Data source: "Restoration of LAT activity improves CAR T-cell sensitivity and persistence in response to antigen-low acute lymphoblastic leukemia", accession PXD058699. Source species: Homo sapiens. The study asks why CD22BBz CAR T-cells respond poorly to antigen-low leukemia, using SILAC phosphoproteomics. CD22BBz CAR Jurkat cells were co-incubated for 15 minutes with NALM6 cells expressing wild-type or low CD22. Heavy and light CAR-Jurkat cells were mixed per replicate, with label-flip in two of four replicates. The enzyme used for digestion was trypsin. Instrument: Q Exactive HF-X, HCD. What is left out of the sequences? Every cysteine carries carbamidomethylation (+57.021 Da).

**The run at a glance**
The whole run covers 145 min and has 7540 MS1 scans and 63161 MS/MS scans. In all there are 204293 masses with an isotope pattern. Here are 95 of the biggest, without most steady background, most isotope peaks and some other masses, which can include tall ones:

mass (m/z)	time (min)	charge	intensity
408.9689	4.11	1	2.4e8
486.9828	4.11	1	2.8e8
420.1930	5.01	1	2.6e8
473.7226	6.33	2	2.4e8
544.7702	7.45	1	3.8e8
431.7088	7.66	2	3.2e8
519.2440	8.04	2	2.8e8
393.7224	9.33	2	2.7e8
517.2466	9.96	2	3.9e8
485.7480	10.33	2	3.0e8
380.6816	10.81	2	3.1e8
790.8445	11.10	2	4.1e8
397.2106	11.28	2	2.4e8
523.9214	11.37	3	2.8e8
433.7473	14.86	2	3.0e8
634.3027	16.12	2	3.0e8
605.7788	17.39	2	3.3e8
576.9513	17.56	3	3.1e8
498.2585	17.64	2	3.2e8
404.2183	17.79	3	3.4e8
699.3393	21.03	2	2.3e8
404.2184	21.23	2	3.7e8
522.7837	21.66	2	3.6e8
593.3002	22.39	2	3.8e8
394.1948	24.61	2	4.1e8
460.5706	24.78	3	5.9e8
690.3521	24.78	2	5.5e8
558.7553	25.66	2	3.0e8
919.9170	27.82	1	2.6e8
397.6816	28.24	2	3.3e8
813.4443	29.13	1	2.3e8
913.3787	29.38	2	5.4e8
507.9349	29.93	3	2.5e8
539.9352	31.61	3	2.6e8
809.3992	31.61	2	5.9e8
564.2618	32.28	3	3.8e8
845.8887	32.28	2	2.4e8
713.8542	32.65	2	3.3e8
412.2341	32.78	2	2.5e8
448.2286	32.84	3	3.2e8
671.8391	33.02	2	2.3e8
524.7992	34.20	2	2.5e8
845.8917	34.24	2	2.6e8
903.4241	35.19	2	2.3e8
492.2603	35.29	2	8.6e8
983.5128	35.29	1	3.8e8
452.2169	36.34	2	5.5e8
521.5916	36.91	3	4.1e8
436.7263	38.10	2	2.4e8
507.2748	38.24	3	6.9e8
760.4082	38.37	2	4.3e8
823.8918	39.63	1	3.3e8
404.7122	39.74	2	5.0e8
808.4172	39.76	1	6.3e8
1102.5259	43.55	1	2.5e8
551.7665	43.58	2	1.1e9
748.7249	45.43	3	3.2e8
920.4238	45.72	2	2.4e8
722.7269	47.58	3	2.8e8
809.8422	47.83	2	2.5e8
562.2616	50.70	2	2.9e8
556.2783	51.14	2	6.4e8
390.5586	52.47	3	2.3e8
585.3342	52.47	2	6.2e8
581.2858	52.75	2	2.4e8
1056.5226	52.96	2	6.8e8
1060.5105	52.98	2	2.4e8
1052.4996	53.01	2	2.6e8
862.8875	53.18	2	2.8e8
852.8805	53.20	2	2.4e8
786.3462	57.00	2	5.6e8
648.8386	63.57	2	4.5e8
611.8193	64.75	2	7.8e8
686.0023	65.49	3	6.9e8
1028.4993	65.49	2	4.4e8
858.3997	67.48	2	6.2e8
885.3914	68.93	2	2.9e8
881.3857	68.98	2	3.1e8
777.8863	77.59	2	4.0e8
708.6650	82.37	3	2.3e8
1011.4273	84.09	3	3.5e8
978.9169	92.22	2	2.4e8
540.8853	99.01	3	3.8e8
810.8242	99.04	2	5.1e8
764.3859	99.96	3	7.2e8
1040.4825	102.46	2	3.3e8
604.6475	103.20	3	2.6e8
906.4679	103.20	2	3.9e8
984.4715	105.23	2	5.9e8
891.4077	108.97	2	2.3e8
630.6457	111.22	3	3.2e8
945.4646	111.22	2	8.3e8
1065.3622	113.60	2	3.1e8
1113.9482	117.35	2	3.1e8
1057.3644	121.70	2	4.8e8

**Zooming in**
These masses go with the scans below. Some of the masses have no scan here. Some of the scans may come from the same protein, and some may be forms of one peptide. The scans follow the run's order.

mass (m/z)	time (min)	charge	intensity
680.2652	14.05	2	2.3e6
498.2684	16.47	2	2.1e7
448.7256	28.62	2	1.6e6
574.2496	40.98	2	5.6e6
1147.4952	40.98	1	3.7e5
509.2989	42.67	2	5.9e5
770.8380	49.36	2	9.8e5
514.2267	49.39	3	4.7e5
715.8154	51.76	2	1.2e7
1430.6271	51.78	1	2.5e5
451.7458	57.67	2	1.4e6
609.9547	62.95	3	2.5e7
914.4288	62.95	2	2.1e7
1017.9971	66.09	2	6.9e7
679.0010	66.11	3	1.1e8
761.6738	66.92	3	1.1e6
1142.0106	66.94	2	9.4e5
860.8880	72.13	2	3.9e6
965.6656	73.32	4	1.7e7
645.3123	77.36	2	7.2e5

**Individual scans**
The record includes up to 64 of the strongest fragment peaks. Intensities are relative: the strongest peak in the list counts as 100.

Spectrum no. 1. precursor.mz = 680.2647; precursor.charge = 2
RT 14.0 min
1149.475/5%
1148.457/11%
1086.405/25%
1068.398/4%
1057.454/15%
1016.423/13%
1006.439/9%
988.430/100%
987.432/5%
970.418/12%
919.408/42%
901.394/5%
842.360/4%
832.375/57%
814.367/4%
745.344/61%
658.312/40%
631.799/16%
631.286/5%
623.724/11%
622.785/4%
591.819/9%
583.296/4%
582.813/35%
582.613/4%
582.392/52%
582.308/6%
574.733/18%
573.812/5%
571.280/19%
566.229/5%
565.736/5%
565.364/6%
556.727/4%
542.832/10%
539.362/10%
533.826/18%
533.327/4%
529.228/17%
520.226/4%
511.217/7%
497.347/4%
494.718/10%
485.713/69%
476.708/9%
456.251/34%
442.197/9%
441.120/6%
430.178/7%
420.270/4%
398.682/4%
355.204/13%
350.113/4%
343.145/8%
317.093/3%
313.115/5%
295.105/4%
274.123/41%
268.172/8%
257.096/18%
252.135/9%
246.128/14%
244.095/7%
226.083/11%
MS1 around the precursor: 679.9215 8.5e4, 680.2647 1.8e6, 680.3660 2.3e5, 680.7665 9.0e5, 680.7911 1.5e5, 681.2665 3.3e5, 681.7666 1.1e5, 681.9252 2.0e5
Peaks accounted for:
988.43,y10-H3PO4
745.34,y7
832.38,y8
919.41,y9
274.12,b2
658.31,y6
456.25,y4
1086.41,y10
571.28,y5
574.73,y11-H3PO4^2+
246.13,a2
355.20,y3
1148.46,y11-H3PO4
623.72,y11^2+
494.72,y10-H3PO4^2+
343.15,b3-H3PO4
268.17,y2
430.18,b4-H3PO4
441.12,b3
901.39,y9-H2O
814.37,y8-H2O
1068.40,y10-H2O
First choice: LCS[+79.9663]SSSSDTSSR[+6.0201]
Chance of being right: 99%
From: Zinc finger C3HC-type protein 1 (ZC3HC1, Q86WB0)

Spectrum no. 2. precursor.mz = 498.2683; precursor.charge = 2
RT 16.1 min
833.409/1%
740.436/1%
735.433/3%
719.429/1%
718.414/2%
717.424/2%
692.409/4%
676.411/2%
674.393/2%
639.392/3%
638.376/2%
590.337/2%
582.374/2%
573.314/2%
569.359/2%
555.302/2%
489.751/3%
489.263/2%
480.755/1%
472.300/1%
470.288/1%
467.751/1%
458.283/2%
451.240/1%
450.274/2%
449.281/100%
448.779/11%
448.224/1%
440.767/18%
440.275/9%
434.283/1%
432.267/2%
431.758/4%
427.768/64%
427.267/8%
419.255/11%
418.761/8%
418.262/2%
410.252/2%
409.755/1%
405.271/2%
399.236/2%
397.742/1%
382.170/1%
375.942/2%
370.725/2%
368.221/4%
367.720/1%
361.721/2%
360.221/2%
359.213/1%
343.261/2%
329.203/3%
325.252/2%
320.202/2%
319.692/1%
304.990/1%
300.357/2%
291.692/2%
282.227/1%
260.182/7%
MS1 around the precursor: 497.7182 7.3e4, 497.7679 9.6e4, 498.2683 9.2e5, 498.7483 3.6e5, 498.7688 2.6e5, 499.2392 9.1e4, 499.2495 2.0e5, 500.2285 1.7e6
Peaks accounted for:
449.28,precursor-H3PO4^2+
260.18,b2
368.22,y6-H3PO4^2+
735.43,y6-H3PO4
329.20,b3-H3PO4
489.75,precursor-NH3^2+
638.38,y5-H3PO4
717.42,b6-H3PO4
569.36,y4
489.26,precursor-H2O^2+
343.26,y2
325.25,y2-H2O
555.30,b5-H3PO4
472.30,y3
319.69,y5-H3PO4^2+
359.21,b6-H3PO4^2+
833.41,y6
First choice: R[+6.0201]PS[+79.9663]PER[+6.0201]R[+6.0201]
Chance of being right: 95%
From: Protein CBFA2T2 (CBFA2T2, O43439)

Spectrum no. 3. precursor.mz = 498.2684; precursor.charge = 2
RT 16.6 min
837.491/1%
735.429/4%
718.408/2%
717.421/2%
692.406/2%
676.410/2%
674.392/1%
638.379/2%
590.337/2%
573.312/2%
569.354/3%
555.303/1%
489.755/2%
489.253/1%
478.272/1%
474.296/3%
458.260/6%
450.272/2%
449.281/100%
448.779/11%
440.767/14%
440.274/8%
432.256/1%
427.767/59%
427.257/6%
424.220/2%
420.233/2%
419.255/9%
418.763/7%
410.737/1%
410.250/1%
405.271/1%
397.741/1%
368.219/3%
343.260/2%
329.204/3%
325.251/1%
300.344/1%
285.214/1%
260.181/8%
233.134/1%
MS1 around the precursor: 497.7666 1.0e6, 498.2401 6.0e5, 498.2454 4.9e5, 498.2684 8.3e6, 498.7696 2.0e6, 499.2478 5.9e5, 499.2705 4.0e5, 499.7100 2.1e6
Same precursor as scan 2 and at about the same time. The peaks in common include scan 2's b2, y2 and y4.
Peaks accounted for:
449.28,precursor-H3PO4^2+
260.18,b2
735.43,y6-H3PO4
368.22,y6-H3PO4^2+
329.20,b3-H3PO4
569.35,y4
489.76,precursor-NH3^2+
717.42,b6-H3PO4
638.38,y5-H3PO4
343.26,y2
489.25,precursor-H2O^2+
555.30,b5-H3PO4
325.25,y2-H2O
First choice: R[+6.0201]PS[+79.9663]PER[+6.0201]R[+6.0201]
Chance of being right: 90%
From: Protein CBFA2T2 (CBFA2T2, O43439)

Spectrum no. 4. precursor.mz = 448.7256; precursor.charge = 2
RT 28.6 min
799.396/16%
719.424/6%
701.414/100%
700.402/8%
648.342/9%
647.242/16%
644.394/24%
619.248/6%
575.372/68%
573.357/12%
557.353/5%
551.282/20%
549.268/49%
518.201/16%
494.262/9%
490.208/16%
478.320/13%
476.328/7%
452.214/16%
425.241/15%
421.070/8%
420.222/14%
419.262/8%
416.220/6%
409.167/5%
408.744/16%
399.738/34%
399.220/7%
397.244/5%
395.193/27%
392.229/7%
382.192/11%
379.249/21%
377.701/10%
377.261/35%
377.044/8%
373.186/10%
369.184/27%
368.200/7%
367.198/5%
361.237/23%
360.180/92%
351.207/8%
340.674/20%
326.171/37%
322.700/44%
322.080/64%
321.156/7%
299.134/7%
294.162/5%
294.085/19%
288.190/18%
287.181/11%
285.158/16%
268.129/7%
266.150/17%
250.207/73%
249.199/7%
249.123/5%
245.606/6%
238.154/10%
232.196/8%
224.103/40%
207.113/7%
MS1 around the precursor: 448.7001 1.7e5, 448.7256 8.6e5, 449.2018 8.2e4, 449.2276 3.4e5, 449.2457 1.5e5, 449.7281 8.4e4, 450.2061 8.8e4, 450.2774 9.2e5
Peaks accounted for:
701.41,y7-H3PO4
250.21,y2
575.37,y5
322.08,b3
549.27,b6-H3PO4
322.70,y6-H3PO4^2+
224.10,b3-H3PO4
326.17,internal-PVE
399.74,precursor-H3PO4^2+
644.39,y6-H3PO4
361.24,y3-H2O
379.25,y3
294.09,a3
288.19,y5^2+
647.24,b6
518.20,b5
490.21,a5
799.40,y7
425.24,internal-PVEV
420.22,b5-H3PO4
478.32,y4
648.34,b7-H3PO4
232.20,y2-H2O
351.21,y7-H3PO4^2+
321.16,b4-H3PO4
619.25,a6
First choice: PGS[+79.9663]PVEVK[+4.0251]
Chance of being right: 99%
From: Protein CBFA2T2 (CBFA2T2, O43439)

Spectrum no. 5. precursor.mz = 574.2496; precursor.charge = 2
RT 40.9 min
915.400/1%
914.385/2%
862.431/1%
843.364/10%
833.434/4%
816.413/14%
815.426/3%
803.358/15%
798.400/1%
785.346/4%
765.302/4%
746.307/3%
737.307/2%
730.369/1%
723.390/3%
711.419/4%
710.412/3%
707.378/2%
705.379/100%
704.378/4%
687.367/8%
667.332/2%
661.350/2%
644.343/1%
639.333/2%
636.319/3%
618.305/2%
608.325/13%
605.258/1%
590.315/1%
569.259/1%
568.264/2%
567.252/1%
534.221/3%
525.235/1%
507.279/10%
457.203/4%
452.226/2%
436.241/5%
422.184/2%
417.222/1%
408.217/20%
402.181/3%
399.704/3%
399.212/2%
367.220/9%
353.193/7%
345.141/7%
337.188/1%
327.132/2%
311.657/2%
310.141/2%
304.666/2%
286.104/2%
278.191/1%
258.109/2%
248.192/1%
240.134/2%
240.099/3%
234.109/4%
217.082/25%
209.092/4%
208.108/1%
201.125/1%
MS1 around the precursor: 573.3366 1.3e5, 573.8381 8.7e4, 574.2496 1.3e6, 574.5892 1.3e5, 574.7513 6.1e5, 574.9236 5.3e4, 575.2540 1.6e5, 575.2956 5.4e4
Peaks accounted for:
705.38,y6-H3PO4
217.08,b2
803.36,y6
608.33,y5-H3PO4
507.28,y4-H3PO4
367.22,y2
353.19,y6-H3PO4^2+
345.14,b3
436.24,y3-H3PO4
457.20,y7-H2O^2+
833.43,y7-H3PO4
785.35,y6-H2O
240.10,internal-EQ-H2O
402.18,y6^2+
534.22,y3
914.39,y7-NH3
258.11,internal-EQ
327.13,b3-H2O
304.67,y5-H3PO4^2+
525.24,b5-H2O
605.26,y4
417.22,y7-H3PO4^2+
First choice: SEQPTAS[+79.9663]WR[+6.0201]
Chance of being right: 99%
From: B-cell differentiation antigen CD72 (CD72, P21854)

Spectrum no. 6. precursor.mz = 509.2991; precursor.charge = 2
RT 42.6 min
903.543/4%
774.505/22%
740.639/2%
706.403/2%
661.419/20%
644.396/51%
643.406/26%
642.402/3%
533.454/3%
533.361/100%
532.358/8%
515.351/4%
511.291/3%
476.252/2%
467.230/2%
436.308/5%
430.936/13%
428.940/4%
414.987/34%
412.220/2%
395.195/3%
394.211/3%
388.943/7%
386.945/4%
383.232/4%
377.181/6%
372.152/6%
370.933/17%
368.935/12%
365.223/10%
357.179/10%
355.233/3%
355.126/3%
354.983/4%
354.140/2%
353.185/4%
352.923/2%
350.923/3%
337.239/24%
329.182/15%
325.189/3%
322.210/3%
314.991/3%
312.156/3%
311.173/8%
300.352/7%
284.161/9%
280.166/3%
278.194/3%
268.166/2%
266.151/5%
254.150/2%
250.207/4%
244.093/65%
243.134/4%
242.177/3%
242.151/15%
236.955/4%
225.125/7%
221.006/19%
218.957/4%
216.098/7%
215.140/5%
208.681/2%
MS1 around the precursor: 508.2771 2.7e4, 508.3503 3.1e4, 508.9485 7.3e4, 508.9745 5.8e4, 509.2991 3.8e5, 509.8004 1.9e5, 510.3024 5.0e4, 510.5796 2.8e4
Peaks accounted for:
533.36,y5
244.09,b3
644.40,y6-NH3
643.41,y6-H2O
337.24,y3
774.51,y7
661.42,y6
329.18,a4
242.15,internal-IQ
357.18,b4
284.16,internal-PVS
216.10,a3
225.13,internal-EI-H2O
215.14,internal-EI-CO
266.15,internal-PVS-H2O
436.31,y4
250.21,y2
903.54,y8
243.13,internal-EI
383.23,internal-PVSV
515.35,y5-H2O
325.19,internal-QPV
322.21,y6-H2O^2+
467.23,b5-H2O
412.22,internal-QPVS
First choice: GGEIQPVSVK[+4.0251]
Chance of being right: 99%
From: 10 kDa heat shock protein, mitochondrial (HSPE1, P61604)

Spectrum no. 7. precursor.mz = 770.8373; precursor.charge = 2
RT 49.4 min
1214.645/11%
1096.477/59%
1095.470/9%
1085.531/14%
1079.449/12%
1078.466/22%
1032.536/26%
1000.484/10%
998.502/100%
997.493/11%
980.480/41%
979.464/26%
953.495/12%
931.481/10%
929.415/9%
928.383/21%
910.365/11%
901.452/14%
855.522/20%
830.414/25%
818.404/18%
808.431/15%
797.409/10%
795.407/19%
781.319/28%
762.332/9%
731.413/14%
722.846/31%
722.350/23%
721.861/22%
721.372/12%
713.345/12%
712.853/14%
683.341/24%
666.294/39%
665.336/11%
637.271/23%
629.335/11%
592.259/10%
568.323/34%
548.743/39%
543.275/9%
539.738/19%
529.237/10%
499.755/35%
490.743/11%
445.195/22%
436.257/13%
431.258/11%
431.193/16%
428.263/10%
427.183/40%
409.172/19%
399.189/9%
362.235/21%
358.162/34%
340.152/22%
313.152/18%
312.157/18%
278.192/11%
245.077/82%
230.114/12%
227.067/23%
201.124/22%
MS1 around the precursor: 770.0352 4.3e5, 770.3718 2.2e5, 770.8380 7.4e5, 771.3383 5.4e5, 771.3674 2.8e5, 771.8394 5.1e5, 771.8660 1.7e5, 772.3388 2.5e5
Peaks accounted for:
998.50,y9-H3PO4
245.08,b2
1096.48,y9
427.18,b4-H2O
666.29,y5
548.74,y9^2+
499.76,y9-H3PO4^2+
358.16,b3
781.32,y6
830.41,y7-H3PO4
683.34,y6-H3PO4
227.07,b2-H2O
445.20,b4
340.15,b3-H2O
1078.47,y9-H2O
201.12,internal-LS
362.24,y3
928.38,y7
539.74,y9-H2O^2+
431.19,internal-PAFD
901.45,y8-H3PO4
1085.53,y10-H3PO4
1079.45,y9-NH3
431.26,y4-H3PO4
529.24,y4
592.26,y10^2+
543.28,y10-H3PO4^2+
First choice: EDLSPAFDHS[+79.9663]PNK[+4.0251]
Chance of being right: 99%
From: Tyrosine-protein phosphatase non-receptor type 2 (PTPN2, P17706)

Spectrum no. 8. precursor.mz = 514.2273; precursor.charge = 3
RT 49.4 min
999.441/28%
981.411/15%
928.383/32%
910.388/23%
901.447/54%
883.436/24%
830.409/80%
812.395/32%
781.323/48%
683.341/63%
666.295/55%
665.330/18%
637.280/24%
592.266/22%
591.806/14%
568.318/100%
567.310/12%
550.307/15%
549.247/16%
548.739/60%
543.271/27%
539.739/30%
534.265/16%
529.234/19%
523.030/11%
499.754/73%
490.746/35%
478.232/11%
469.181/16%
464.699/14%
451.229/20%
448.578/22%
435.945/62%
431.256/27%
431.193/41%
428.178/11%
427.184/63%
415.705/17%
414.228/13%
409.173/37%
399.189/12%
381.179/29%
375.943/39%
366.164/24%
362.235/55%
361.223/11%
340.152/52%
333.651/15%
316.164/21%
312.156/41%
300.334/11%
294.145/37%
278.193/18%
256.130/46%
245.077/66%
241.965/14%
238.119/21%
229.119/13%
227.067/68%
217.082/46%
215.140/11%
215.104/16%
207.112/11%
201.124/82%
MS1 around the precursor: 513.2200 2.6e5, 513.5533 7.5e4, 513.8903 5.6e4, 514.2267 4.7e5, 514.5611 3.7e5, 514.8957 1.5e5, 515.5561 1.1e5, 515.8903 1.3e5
Same neutral mass as scan 7, at another charge and at about the same time. Shared peaks include that scan's b2, y3, y4, y5, y6, y7, y9^2+ and y10^2+.
Peaks accounted for:
568.32,y5-H3PO4
201.12,internal-LS
830.41,y7-H3PO4
499.75,y9-H3PO4^2+
227.07,b2-H2O
245.08,b2
683.34,y6-H3PO4
427.18,b4-H2O
548.74,y9^2+
666.30,y5
362.24,y3
901.45,y8-H3PO4
340.15,b3-H2O
781.32,y6
256.13,internal-SPA
217.08,a2
431.19,internal-PAFD
928.38,y7
539.74,y9-H2O^2+
999.44,y8
543.27,y10-H3PO4^2+
431.26,y4-H3PO4
910.39,y7-H2O
592.27,y10^2+
238.12,internal-SPA-H2O
451.23,y8-H3PO4^2+
529.23,y4
415.71,y7-H3PO4^2+
981.41,y8-H2O
333.65,y5^2+
464.70,y7^2+
229.12,internal-DL
First choice: EDLSPAFDHS[+79.9663]PNK[+4.0251]
Chance of being right: 99%
From: Tyrosine-protein phosphatase non-receptor type 2 (PTPN2, P17706)

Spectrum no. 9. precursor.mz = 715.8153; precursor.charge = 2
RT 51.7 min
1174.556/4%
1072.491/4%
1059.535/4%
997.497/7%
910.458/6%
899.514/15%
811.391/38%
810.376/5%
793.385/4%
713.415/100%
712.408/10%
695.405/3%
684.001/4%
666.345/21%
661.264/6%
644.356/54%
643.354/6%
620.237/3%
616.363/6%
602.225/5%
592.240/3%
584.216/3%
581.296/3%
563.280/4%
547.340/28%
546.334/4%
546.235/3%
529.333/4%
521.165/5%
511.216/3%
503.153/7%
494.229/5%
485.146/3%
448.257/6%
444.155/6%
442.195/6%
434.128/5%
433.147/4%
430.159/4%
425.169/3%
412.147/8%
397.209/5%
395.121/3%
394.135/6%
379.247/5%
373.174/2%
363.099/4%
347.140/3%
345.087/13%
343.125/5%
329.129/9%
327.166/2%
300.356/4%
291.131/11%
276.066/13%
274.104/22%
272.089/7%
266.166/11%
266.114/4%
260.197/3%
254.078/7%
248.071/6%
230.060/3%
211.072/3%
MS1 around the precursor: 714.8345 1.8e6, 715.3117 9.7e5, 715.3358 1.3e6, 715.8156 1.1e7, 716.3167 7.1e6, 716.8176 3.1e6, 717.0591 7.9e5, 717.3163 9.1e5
Peaks accounted for:
713.42,y7-H3PO4
811.39,y7
547.34,y5
274.10,b3
899.51,y9-H3PO4
345.09,internal-DCS-H2O
276.07,internal-DC
266.17,y2
329.13,internal-CSV-H2O
997.50,y9
503.15,b5-H2O
910.46,y8
248.07,internal-CS
661.26,internal-PS[+79.9663]PALD
616.36,y6-H3PO4
602.23,b6-H2O
379.25,y3
521.17,b5
434.13,b4
397.21,internal-PALD
433.15,internal-PS[+79.9663]PA
363.10,internal-DCS
1059.54,y10-H3PO4
793.39,y7-H2O
1174.56,y11-H3PO4
529.33,y5-H2O
230.06,internal-CS-H2O
546.24,internal-PS[+79.9663]PAL
620.24,b6
347.14,internal-CSV
592.24,a6
First choice: SADCSVPS[+79.9663]PALDK[+4.0251]
Chance of being right: 99%
From: Protein CBFA2T2 (CBFA2T2, O43439)

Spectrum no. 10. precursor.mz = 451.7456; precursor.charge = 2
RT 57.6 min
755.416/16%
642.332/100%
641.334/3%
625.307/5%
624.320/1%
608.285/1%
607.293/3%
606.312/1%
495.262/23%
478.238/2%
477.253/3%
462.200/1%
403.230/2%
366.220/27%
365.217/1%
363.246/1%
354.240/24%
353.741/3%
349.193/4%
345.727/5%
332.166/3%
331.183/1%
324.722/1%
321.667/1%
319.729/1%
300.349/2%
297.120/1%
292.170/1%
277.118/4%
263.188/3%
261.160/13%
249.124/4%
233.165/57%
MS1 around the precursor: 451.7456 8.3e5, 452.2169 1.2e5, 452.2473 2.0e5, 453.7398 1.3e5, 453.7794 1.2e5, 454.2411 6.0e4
Peaks accounted for:
642.33,y5
233.17,a2
366.22,y3
495.26,y4
755.42,y6
261.16,b2
625.31,y5-NH3
349.19,y3-NH3
249.12,internal-FE-CO
277.12,internal-FE
477.25,y4-H2O
478.24,y4-NH3
292.17,y2-NH3
624.32,y5-H2O
321.67,y5^2+
462.20,internal-FEGQ
First choice: FLFEGQR[+6.0201]
Chance of being right: 99%
From: Small ubiquitin-related modifier 1 (SUMO1, P63165) (or a close relative)

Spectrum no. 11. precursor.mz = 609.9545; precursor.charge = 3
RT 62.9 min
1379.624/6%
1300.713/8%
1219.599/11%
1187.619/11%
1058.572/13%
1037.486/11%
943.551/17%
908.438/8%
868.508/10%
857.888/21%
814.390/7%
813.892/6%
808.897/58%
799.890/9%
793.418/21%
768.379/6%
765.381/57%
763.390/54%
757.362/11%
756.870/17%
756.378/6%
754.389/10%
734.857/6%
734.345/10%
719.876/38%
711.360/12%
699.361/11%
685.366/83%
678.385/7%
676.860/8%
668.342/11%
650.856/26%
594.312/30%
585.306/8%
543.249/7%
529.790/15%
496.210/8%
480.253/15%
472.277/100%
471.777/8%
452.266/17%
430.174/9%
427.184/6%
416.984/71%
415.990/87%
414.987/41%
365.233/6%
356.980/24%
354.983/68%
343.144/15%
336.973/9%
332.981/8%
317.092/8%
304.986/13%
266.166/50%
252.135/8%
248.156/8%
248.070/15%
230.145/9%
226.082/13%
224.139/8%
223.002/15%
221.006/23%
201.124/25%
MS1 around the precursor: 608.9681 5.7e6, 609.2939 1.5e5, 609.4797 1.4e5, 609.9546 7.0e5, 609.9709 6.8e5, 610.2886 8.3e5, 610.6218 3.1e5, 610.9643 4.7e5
Peaks accounted for:
472.28,y8^2+
685.37,y12-H3PO4^2+
808.90,y14-H3PO4^2+
765.38,y13-H3PO4^2+
266.17,y2
594.31,y10^2+
650.86,y11^2+
201.12,b2
857.89,y14^2+
452.27,y4
943.55,y8
248.07,internal-SC
529.79,y9^2+
343.14,b3-H2O
1058.57,y9
668.34,y6
1187.62,y10
430.17,b4-H3PO4
1300.71,y11
585.31,y10-H2O^2+
248.16,y2-H2O
543.25,y13^3+
365.23,y3
First choice: LSCS[+79.9663]LEDLR[+6.0201]SESVDK[+4.0251]
Chance of being right: 99%
From: Liprin-beta-2 (PPFIBP2, Q8ND30)

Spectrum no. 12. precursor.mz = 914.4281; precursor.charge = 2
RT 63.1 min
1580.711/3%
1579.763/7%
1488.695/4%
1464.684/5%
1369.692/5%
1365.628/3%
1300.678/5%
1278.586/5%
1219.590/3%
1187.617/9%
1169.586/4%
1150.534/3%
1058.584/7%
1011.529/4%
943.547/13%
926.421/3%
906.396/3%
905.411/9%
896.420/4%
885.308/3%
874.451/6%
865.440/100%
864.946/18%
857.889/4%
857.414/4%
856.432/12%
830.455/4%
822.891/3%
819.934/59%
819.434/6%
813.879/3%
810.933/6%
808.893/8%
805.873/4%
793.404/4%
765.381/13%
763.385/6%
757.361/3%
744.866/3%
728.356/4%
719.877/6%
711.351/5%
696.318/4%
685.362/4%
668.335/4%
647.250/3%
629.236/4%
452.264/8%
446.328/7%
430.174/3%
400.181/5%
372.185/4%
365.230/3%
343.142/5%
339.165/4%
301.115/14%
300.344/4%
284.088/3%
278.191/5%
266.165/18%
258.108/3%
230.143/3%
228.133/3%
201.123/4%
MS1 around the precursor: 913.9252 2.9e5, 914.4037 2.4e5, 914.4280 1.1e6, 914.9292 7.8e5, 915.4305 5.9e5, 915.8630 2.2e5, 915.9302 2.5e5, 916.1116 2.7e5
Same neutral mass as scan 11, in a different charge state and at about the same time. The peaks in common include scan 11's y2, y3, y4, y6, y8, y9, y10 and y14^2+.
Peaks accounted for:
865.44,precursor-H3PO4^2+
266.17,y2
943.55,y8
765.38,y13-H3PO4^2+
905.41,precursor-H2O^2+
1187.62,y10
808.89,y14-H3PO4^2+
452.26,y4
1579.76,b14-H3PO4
1058.58,y9
1464.68,b13-H3PO4
343.14,b3-H2O
1300.68,y11
1278.59,b11-H3PO4
685.36,y12-H3PO4^2+
1169.59,y10-H2O
857.89,y14^2+
830.46,y7
668.34,y6
201.12,b2
365.23,y3
1365.63,b12-H3PO4
430.17,b4-H3PO4
885.31,b7
First choice: LSCS[+79.9663]LEDLR[+6.0201]SESVDK[+4.0251]
Chance of being right: 99%
From: Liprin-beta-2 (PPFIBP2, Q8ND30)

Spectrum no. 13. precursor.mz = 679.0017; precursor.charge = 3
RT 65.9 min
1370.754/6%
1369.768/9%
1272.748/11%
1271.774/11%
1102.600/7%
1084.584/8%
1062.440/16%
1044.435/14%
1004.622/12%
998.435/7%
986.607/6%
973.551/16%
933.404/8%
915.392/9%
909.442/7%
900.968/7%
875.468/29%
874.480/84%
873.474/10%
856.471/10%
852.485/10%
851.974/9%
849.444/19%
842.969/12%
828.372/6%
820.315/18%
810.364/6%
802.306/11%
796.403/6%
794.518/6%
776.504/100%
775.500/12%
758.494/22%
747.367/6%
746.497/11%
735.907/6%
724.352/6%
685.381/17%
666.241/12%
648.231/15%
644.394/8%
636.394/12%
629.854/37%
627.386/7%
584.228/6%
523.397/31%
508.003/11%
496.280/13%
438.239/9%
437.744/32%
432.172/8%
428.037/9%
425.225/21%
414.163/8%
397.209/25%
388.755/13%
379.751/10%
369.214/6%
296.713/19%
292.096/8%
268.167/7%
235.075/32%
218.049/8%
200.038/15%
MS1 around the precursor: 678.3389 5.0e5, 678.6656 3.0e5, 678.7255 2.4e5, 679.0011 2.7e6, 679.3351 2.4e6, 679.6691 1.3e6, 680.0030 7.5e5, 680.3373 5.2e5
Peaks accounted for:
776.50,y7-H3PO4
874.48,y7
235.08,b2
437.74,y7^2+
523.40,y4
397.21,internal-PGLE
296.71,y5-H3PO4^2+
820.32,b9
685.38,y12^2+
1062.44,b11
973.55,y8
648.23,b7-H2O
1044.44,b11-H2O
496.28,internal-PGLEV
388.76,y7-H3PO4^2+
636.39,y12-H3PO4^2+
1004.62,y9-H3PO4
666.24,b7
1271.77,y12-H3PO4
802.31,b9-H2O
856.47,y7-H2O
1369.77,y12
915.39,b10-H2O
851.97,y17-H3PO4^2+
1084.58,y9-H2O
292.10,b3
933.40,b10
900.97,y17^2+
268.17,internal-PGL
1102.60,y9
724.35,internal-PSS[+79.9663]PLR[+6.0201]
735.91,y13^2+
369.21,internal-TPGL
First choice: SM[+15.9949]GTGDTPGLEVPSS[+79.9663]PLR[+6.0201]K[+4.0251]
Chance of being right: 98%
From: Zinc finger C3HC-type protein 1 (ZC3HC1, Q86WB0)

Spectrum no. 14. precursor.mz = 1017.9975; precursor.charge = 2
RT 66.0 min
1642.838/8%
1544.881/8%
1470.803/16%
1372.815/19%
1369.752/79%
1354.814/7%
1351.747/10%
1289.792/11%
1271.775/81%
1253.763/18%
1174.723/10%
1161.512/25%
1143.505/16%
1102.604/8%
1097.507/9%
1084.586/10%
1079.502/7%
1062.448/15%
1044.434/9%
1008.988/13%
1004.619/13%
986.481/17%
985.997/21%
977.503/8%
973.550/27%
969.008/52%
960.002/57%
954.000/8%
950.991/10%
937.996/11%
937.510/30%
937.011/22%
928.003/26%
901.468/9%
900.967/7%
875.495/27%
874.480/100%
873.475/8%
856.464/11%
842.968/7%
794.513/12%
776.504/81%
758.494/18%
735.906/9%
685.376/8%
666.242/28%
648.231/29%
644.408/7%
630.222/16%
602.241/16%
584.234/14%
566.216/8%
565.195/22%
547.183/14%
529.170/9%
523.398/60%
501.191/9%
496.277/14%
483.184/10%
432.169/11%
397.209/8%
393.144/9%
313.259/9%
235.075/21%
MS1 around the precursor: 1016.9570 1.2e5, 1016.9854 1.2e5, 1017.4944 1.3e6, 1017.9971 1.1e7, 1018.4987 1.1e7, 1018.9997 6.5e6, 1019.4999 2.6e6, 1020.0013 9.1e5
The same neutral mass as scan 13, in a different charge state and at about the same time. The peaks in common include that scan's y4, y7, y8, y9, y12, y12^2+, y13^2+ and y17^2+.
Peaks accounted for:
874.48,y7
776.50,y7-H3PO4
1271.78,y12-H3PO4
1369.75,y12
523.40,y4
969.01,precursor-H3PO4^2+
648.23,b7-H2O
666.24,b7
973.55,y8
1161.51,b12
565.20,b6
986.00,precursor-CH4SO^2+
235.08,b2
1372.82,y13-H3PO4
1470.80,y13
602.24,b7-CH4SO
1143.51,b12-H2O
1062.45,b11
547.18,b6-H2O
496.28,internal-PGLEV
1008.99,precursor-H2O^2+
1004.62,y9-H3PO4
856.46,y7-H2O
1351.75,y12-H2O
1174.72,y11-H3PO4
1084.59,y9-H2O
735.91,y13^2+
393.14,b4
1044.43,b11-H2O
901.47,y17^2+ 13C
313.26,y2
1097.51,b12-CH4SO
1642.84,y15
685.38,y12^2+
1544.88,y15-H3PO4
397.21,internal-PGLE
1102.60,y9
900.97,y17^2+
First choice: SM[+15.9949]GTGDTPGLEVPSS[+79.9663]PLR[+6.0201]K[+4.0251]
Chance of being right: 95%
From: Zinc finger C3HC-type protein 1 (ZC3HC1, Q86WB0)

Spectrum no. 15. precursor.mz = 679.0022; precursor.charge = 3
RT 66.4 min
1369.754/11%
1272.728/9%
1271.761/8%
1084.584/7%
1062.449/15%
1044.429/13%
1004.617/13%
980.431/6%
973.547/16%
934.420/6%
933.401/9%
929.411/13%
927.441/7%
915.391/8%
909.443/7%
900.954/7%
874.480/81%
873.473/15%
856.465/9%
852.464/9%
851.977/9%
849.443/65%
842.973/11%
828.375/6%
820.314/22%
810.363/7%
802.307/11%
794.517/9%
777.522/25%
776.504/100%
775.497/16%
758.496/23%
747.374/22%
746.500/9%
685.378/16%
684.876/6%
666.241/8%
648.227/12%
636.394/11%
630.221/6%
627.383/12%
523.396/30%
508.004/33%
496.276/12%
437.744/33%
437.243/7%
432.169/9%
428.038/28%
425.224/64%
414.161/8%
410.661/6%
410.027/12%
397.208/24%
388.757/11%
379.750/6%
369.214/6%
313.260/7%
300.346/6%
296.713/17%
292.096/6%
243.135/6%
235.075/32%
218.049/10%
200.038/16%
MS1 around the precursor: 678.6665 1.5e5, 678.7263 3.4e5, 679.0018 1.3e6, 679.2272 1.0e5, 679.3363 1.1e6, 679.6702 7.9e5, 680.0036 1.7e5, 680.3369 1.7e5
Same precursor as scan 13 and at about the same time. Shared peaks include that scan's b11, y4, y7, y7^2+, y8, y12, y12^2+ and y17^2+.
Peaks accounted for:
776.50,y7-H3PO4
874.48,y7
437.74,y7^2+
235.08,b2
523.40,y4
397.21,internal-PGLE
820.31,b9
296.71,y5-H3PO4^2+
685.38,y12^2+
973.55,y8
1062.45,b11
1004.62,y9-H3PO4
1044.43,b11-H2O
496.28,internal-PGLEV
648.23,b7-H2O
636.39,y12-H3PO4^2+
388.76,y7-H3PO4^2+
802.31,b9-H2O
1369.75,y12
851.98,y17-H3PO4^2+
856.47,y7-H2O
933.40,b10
666.24,b7
915.39,b10-H2O
1084.58,y9-H2O
900.95,y17^2+
313.26,y2
292.10,b3
243.14,internal-LE
369.21,internal-TPGL
934.42,b18-NH3^2+
First choice: SM[+15.9949]GTGDTPGLEVPSS[+79.9663]PLR[+6.0201]K[+4.0251]
Chance of being right: 98%
From: Zinc finger C3HC-type protein 1 (ZC3HC1, Q86WB0)

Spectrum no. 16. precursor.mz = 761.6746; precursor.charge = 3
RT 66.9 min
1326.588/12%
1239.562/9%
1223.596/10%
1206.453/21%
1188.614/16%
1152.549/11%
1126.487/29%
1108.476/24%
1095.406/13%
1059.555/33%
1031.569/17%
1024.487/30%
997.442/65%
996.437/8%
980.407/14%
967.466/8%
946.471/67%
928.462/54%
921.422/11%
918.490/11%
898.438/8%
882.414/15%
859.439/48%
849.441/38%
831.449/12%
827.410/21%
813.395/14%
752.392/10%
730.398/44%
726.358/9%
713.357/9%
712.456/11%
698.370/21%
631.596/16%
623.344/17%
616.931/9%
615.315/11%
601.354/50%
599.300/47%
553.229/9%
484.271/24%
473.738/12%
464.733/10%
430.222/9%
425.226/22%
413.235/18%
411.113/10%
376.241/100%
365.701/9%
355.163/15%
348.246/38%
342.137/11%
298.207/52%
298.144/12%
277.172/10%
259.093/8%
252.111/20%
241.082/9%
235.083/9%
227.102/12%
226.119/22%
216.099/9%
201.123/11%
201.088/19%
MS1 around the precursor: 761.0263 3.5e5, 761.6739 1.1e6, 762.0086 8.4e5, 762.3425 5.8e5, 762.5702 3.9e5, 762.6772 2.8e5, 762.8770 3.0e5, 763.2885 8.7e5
Peaks accounted for:
376.24,b3
946.47,b8
997.44,y9-H3PO4
928.46,b8-H2O
298.21,y2
601.35,b5
859.44,b7
599.30,y5
730.40,b6
348.25,a3
1059.56,b9
1126.49,y10-H3PO4
484.27,y4
226.12,internal-PQ
1206.45,y10-H2O
698.37,y6
413.24,y3
355.16,internal-PQE
882.41,y8-H3PO4
813.40,y7
473.74,b8^2+
831.45,a7
201.12,internal-SL
277.17,b2
464.73,b8-H2O^2+
1239.56,y11-H3PO4
430.22,b7^2+
365.70,b6^2+
241.08,internal-EE-H2O
259.09,internal-EE
First choice: R[+6.0201]NVPQEESLEDS[+79.9663]DVDADFK[+4.0251]
Chance of being right: 99%
From: Importin subunit alpha-4 (KPNA3, O00505)

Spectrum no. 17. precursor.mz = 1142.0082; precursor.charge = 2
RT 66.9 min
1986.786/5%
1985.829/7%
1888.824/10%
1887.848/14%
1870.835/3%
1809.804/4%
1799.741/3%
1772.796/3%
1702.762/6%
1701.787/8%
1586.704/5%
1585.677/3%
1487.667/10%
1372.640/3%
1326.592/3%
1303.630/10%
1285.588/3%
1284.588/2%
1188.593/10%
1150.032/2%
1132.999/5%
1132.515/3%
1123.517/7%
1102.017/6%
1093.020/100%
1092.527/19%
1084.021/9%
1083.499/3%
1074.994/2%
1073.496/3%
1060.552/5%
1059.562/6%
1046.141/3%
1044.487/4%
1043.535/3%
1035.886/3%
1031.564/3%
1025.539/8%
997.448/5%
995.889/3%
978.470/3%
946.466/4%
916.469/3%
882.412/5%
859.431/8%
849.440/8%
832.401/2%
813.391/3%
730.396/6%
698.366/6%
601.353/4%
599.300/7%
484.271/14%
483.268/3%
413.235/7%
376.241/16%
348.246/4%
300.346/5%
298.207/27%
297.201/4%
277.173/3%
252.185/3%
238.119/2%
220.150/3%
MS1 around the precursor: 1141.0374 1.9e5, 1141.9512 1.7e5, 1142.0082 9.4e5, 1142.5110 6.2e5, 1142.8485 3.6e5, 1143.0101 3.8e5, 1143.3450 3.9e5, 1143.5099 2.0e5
The same neutral mass as scan 16, in a different charge state and at about the same time. Shared peaks include scan 16's b8, b9, y2, y3, y4, y5, y6 and y7.
Peaks accounted for:
1093.02,precursor-H3PO4^2+
298.21,y2
376.24,b3
1887.85,b17-H3PO4
484.27,y4
1188.59,b10
1487.67,b13-H3PO4
1303.63,b11
859.43,b7
1701.79,b15-H3PO4
1985.83,b17
413.24,y3
599.30,y5
1059.56,b9
730.40,b6
698.37,y6
1133.00,precursor-H2O^2+
997.45,y9-H3PO4
882.41,y8-H3PO4
348.25,a3
1809.80,y16-H3PO4
601.35,b5
946.47,b8
277.17,b2
1326.59,y12-H3PO4
1372.64,b12-H3PO4
1585.68,b13
1799.74,b15
1031.56,a9
1772.80,b16-H3PO4
813.39,y7
First choice: R[+6.0201]NVPQEESLEDS[+79.9663]DVDADFK[+4.0251]
Chance of being right: 99%
From: Importin subunit alpha-4 (KPNA3, O00505)

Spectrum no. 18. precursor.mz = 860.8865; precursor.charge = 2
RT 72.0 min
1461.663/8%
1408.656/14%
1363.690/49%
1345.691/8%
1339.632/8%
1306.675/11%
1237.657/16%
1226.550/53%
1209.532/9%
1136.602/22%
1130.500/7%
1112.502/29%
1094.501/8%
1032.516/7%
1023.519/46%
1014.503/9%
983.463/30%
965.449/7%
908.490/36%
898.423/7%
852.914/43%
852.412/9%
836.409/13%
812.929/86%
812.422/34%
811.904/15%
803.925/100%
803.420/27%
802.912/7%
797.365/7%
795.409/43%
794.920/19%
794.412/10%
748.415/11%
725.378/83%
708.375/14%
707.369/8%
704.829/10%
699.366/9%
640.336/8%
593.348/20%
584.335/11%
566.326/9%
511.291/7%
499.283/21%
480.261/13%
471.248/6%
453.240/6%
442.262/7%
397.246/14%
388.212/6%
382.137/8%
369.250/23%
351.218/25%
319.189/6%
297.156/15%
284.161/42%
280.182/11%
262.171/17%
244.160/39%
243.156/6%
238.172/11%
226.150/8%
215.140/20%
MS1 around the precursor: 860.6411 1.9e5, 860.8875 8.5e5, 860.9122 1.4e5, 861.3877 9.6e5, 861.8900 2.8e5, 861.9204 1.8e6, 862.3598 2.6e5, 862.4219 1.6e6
Peaks accounted for:
725.38,y7
1226.55,y11
284.16,b3-H3PO4
983.46,y9
1112.50,y10
499.28,y5
215.14,b2
811.90,precursor-H3PO4^2+
1408.66,y13-H3PO4
397.25,b4-H3PO4
836.41,y8-H2O
238.17,y2
704.83,y13-H3PO4^2+
1209.53,y11-NH3
1094.50,y10-H2O
382.14,b3
1339.63,y12
640.34,b6-H3PO4
707.37,y7-H2O
511.29,b5-H3PO4
898.42,b8-H3PO4
965.45,y9-H2O
442.26,y4
First choice: TLS[+79.9663]INEEEPEGGFSK[+4.0251]
Chance of being right: 99%
From: Liprin-beta-2 (PPFIBP2, Q8ND30)

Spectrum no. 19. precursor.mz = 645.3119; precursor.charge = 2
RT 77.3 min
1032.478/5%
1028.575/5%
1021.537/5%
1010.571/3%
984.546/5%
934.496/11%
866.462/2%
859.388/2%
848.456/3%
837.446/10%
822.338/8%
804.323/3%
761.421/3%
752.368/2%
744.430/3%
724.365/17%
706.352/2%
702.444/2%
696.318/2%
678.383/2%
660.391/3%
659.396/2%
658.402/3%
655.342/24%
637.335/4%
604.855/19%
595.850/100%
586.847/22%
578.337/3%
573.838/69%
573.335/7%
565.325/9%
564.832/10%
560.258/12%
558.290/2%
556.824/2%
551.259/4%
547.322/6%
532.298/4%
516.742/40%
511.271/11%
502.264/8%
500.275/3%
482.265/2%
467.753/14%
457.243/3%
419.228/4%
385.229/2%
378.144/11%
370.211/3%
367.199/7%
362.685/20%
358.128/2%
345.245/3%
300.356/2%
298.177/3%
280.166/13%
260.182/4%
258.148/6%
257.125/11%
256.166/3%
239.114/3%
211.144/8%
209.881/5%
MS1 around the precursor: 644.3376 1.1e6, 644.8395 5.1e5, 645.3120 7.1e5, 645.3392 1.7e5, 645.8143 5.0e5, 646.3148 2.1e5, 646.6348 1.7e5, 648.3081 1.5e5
Peaks accounted for:
516.74,y9^2+
655.34,y6
362.69,y7-H3PO4^2+
724.37,y7-H3PO4
467.75,y9-H3PO4^2+
280.17,internal-SPL-H2O
560.26,y10^2+
257.13,y2
378.14,internal-PLS[+79.9663]
934.50,y9-H3PO4
511.27,y10-H3PO4^2+
837.45,y8-H3PO4
822.34,y7
258.15,b3
1032.48,y9
1021.54,y10-H3PO4
419.23,y8-H3PO4^2+
551.26,y10-H2O^2+
637.34,y6-H2O
500.28,internal-PTSLT
298.18,internal-SPL
457.24,y4
370.21,y3
804.32,y7-H2O
239.11,y2-H2O
558.29,y5
First choice: VASPLS[+79.9663]PTSLTH
Chance of being right: 99%
From: PHD finger protein 23 (PHF23, Q9BUL5)

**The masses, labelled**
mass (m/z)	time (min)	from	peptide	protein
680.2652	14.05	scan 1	LCS[+79.9663]SSSSDTSSR[+6.0201]	ZC3HC1
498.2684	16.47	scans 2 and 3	R[+6.0201]PS[+79.9663]PER[+6.0201]R[+6.0201]	CBFA2T2
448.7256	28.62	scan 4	PGS[+79.9663]PVEVK[+4.0251]	CBFA2T2
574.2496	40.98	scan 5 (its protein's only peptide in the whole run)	SEQPTAS[+79.9663]WR[+6.0201]	CD72 (rests on one peptide)
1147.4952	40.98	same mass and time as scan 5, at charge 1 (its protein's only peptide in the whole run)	SEQPTAS[+79.9663]WR[+6.0201]	CD72 (rests on one peptide)
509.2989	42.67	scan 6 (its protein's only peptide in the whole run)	GGEIQPVSVK[+4.0251]	HSPE1 (rests on one peptide)
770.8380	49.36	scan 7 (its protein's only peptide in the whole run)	EDLSPAFDHS[+79.9663]PNK[+4.0251]	PTPN2 (rests on one peptide)
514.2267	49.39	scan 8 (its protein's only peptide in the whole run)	EDLSPAFDHS[+79.9663]PNK[+4.0251]	PTPN2 (rests on one peptide)
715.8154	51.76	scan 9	SADCSVPS[+79.9663]PALDK[+4.0251]	CBFA2T2
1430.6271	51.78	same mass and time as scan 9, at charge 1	SADCSVPS[+79.9663]PALDK[+4.0251]	CBFA2T2
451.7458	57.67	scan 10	FLFEGQR[+6.0201]	SUMO1 (or a close relative)
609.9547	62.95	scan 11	LSCS[+79.9663]LEDLR[+6.0201]SESVDK[+4.0251]	PPFIBP2
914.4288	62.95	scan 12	LSCS[+79.9663]LEDLR[+6.0201]SESVDK[+4.0251]	PPFIBP2
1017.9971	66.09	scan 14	SM[+15.9949]GTGDTPGLEVPSS[+79.9663]PLR[+6.0201]K[+4.0251]	ZC3HC1
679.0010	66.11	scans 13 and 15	SM[+15.9949]GTGDTPGLEVPSS[+79.9663]PLR[+6.0201]K[+4.0251]	ZC3HC1
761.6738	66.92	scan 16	R[+6.0201]NVPQEESLEDS[+79.9663]DVDADFK[+4.0251]	KPNA3
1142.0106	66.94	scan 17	R[+6.0201]NVPQEESLEDS[+79.9663]DVDADFK[+4.0251]	KPNA3
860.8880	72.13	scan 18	TLS[+79.9663]INEEEPEGGFSK[+4.0251]	PPFIBP2
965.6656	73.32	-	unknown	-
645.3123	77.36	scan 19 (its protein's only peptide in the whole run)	VASPLS[+79.9663]PTSLTH	PHF23 (rests on one peptide)

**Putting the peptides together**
- Scans 1, 13, 14 and 15: 2 peptides of Zinc finger C3HC-type protein 1 (ZC3HC1, Q86WB0). These scans cover residues 381-399 and 405-416 of its 502 residues.
- Scans 2, 3, 4 and 9: 3 peptides of Protein CBFA2T2 (CBFA2T2, O43439). These scans cover residues 31-38, 235-241 and 570-582 of its 604 residues.
- Scans 11, 12 and 18: 2 peptides of Liprin-beta-2 (PPFIBP2, Q8ND30). These scans cover residues 327-341 and 384-398 of its 876 residues.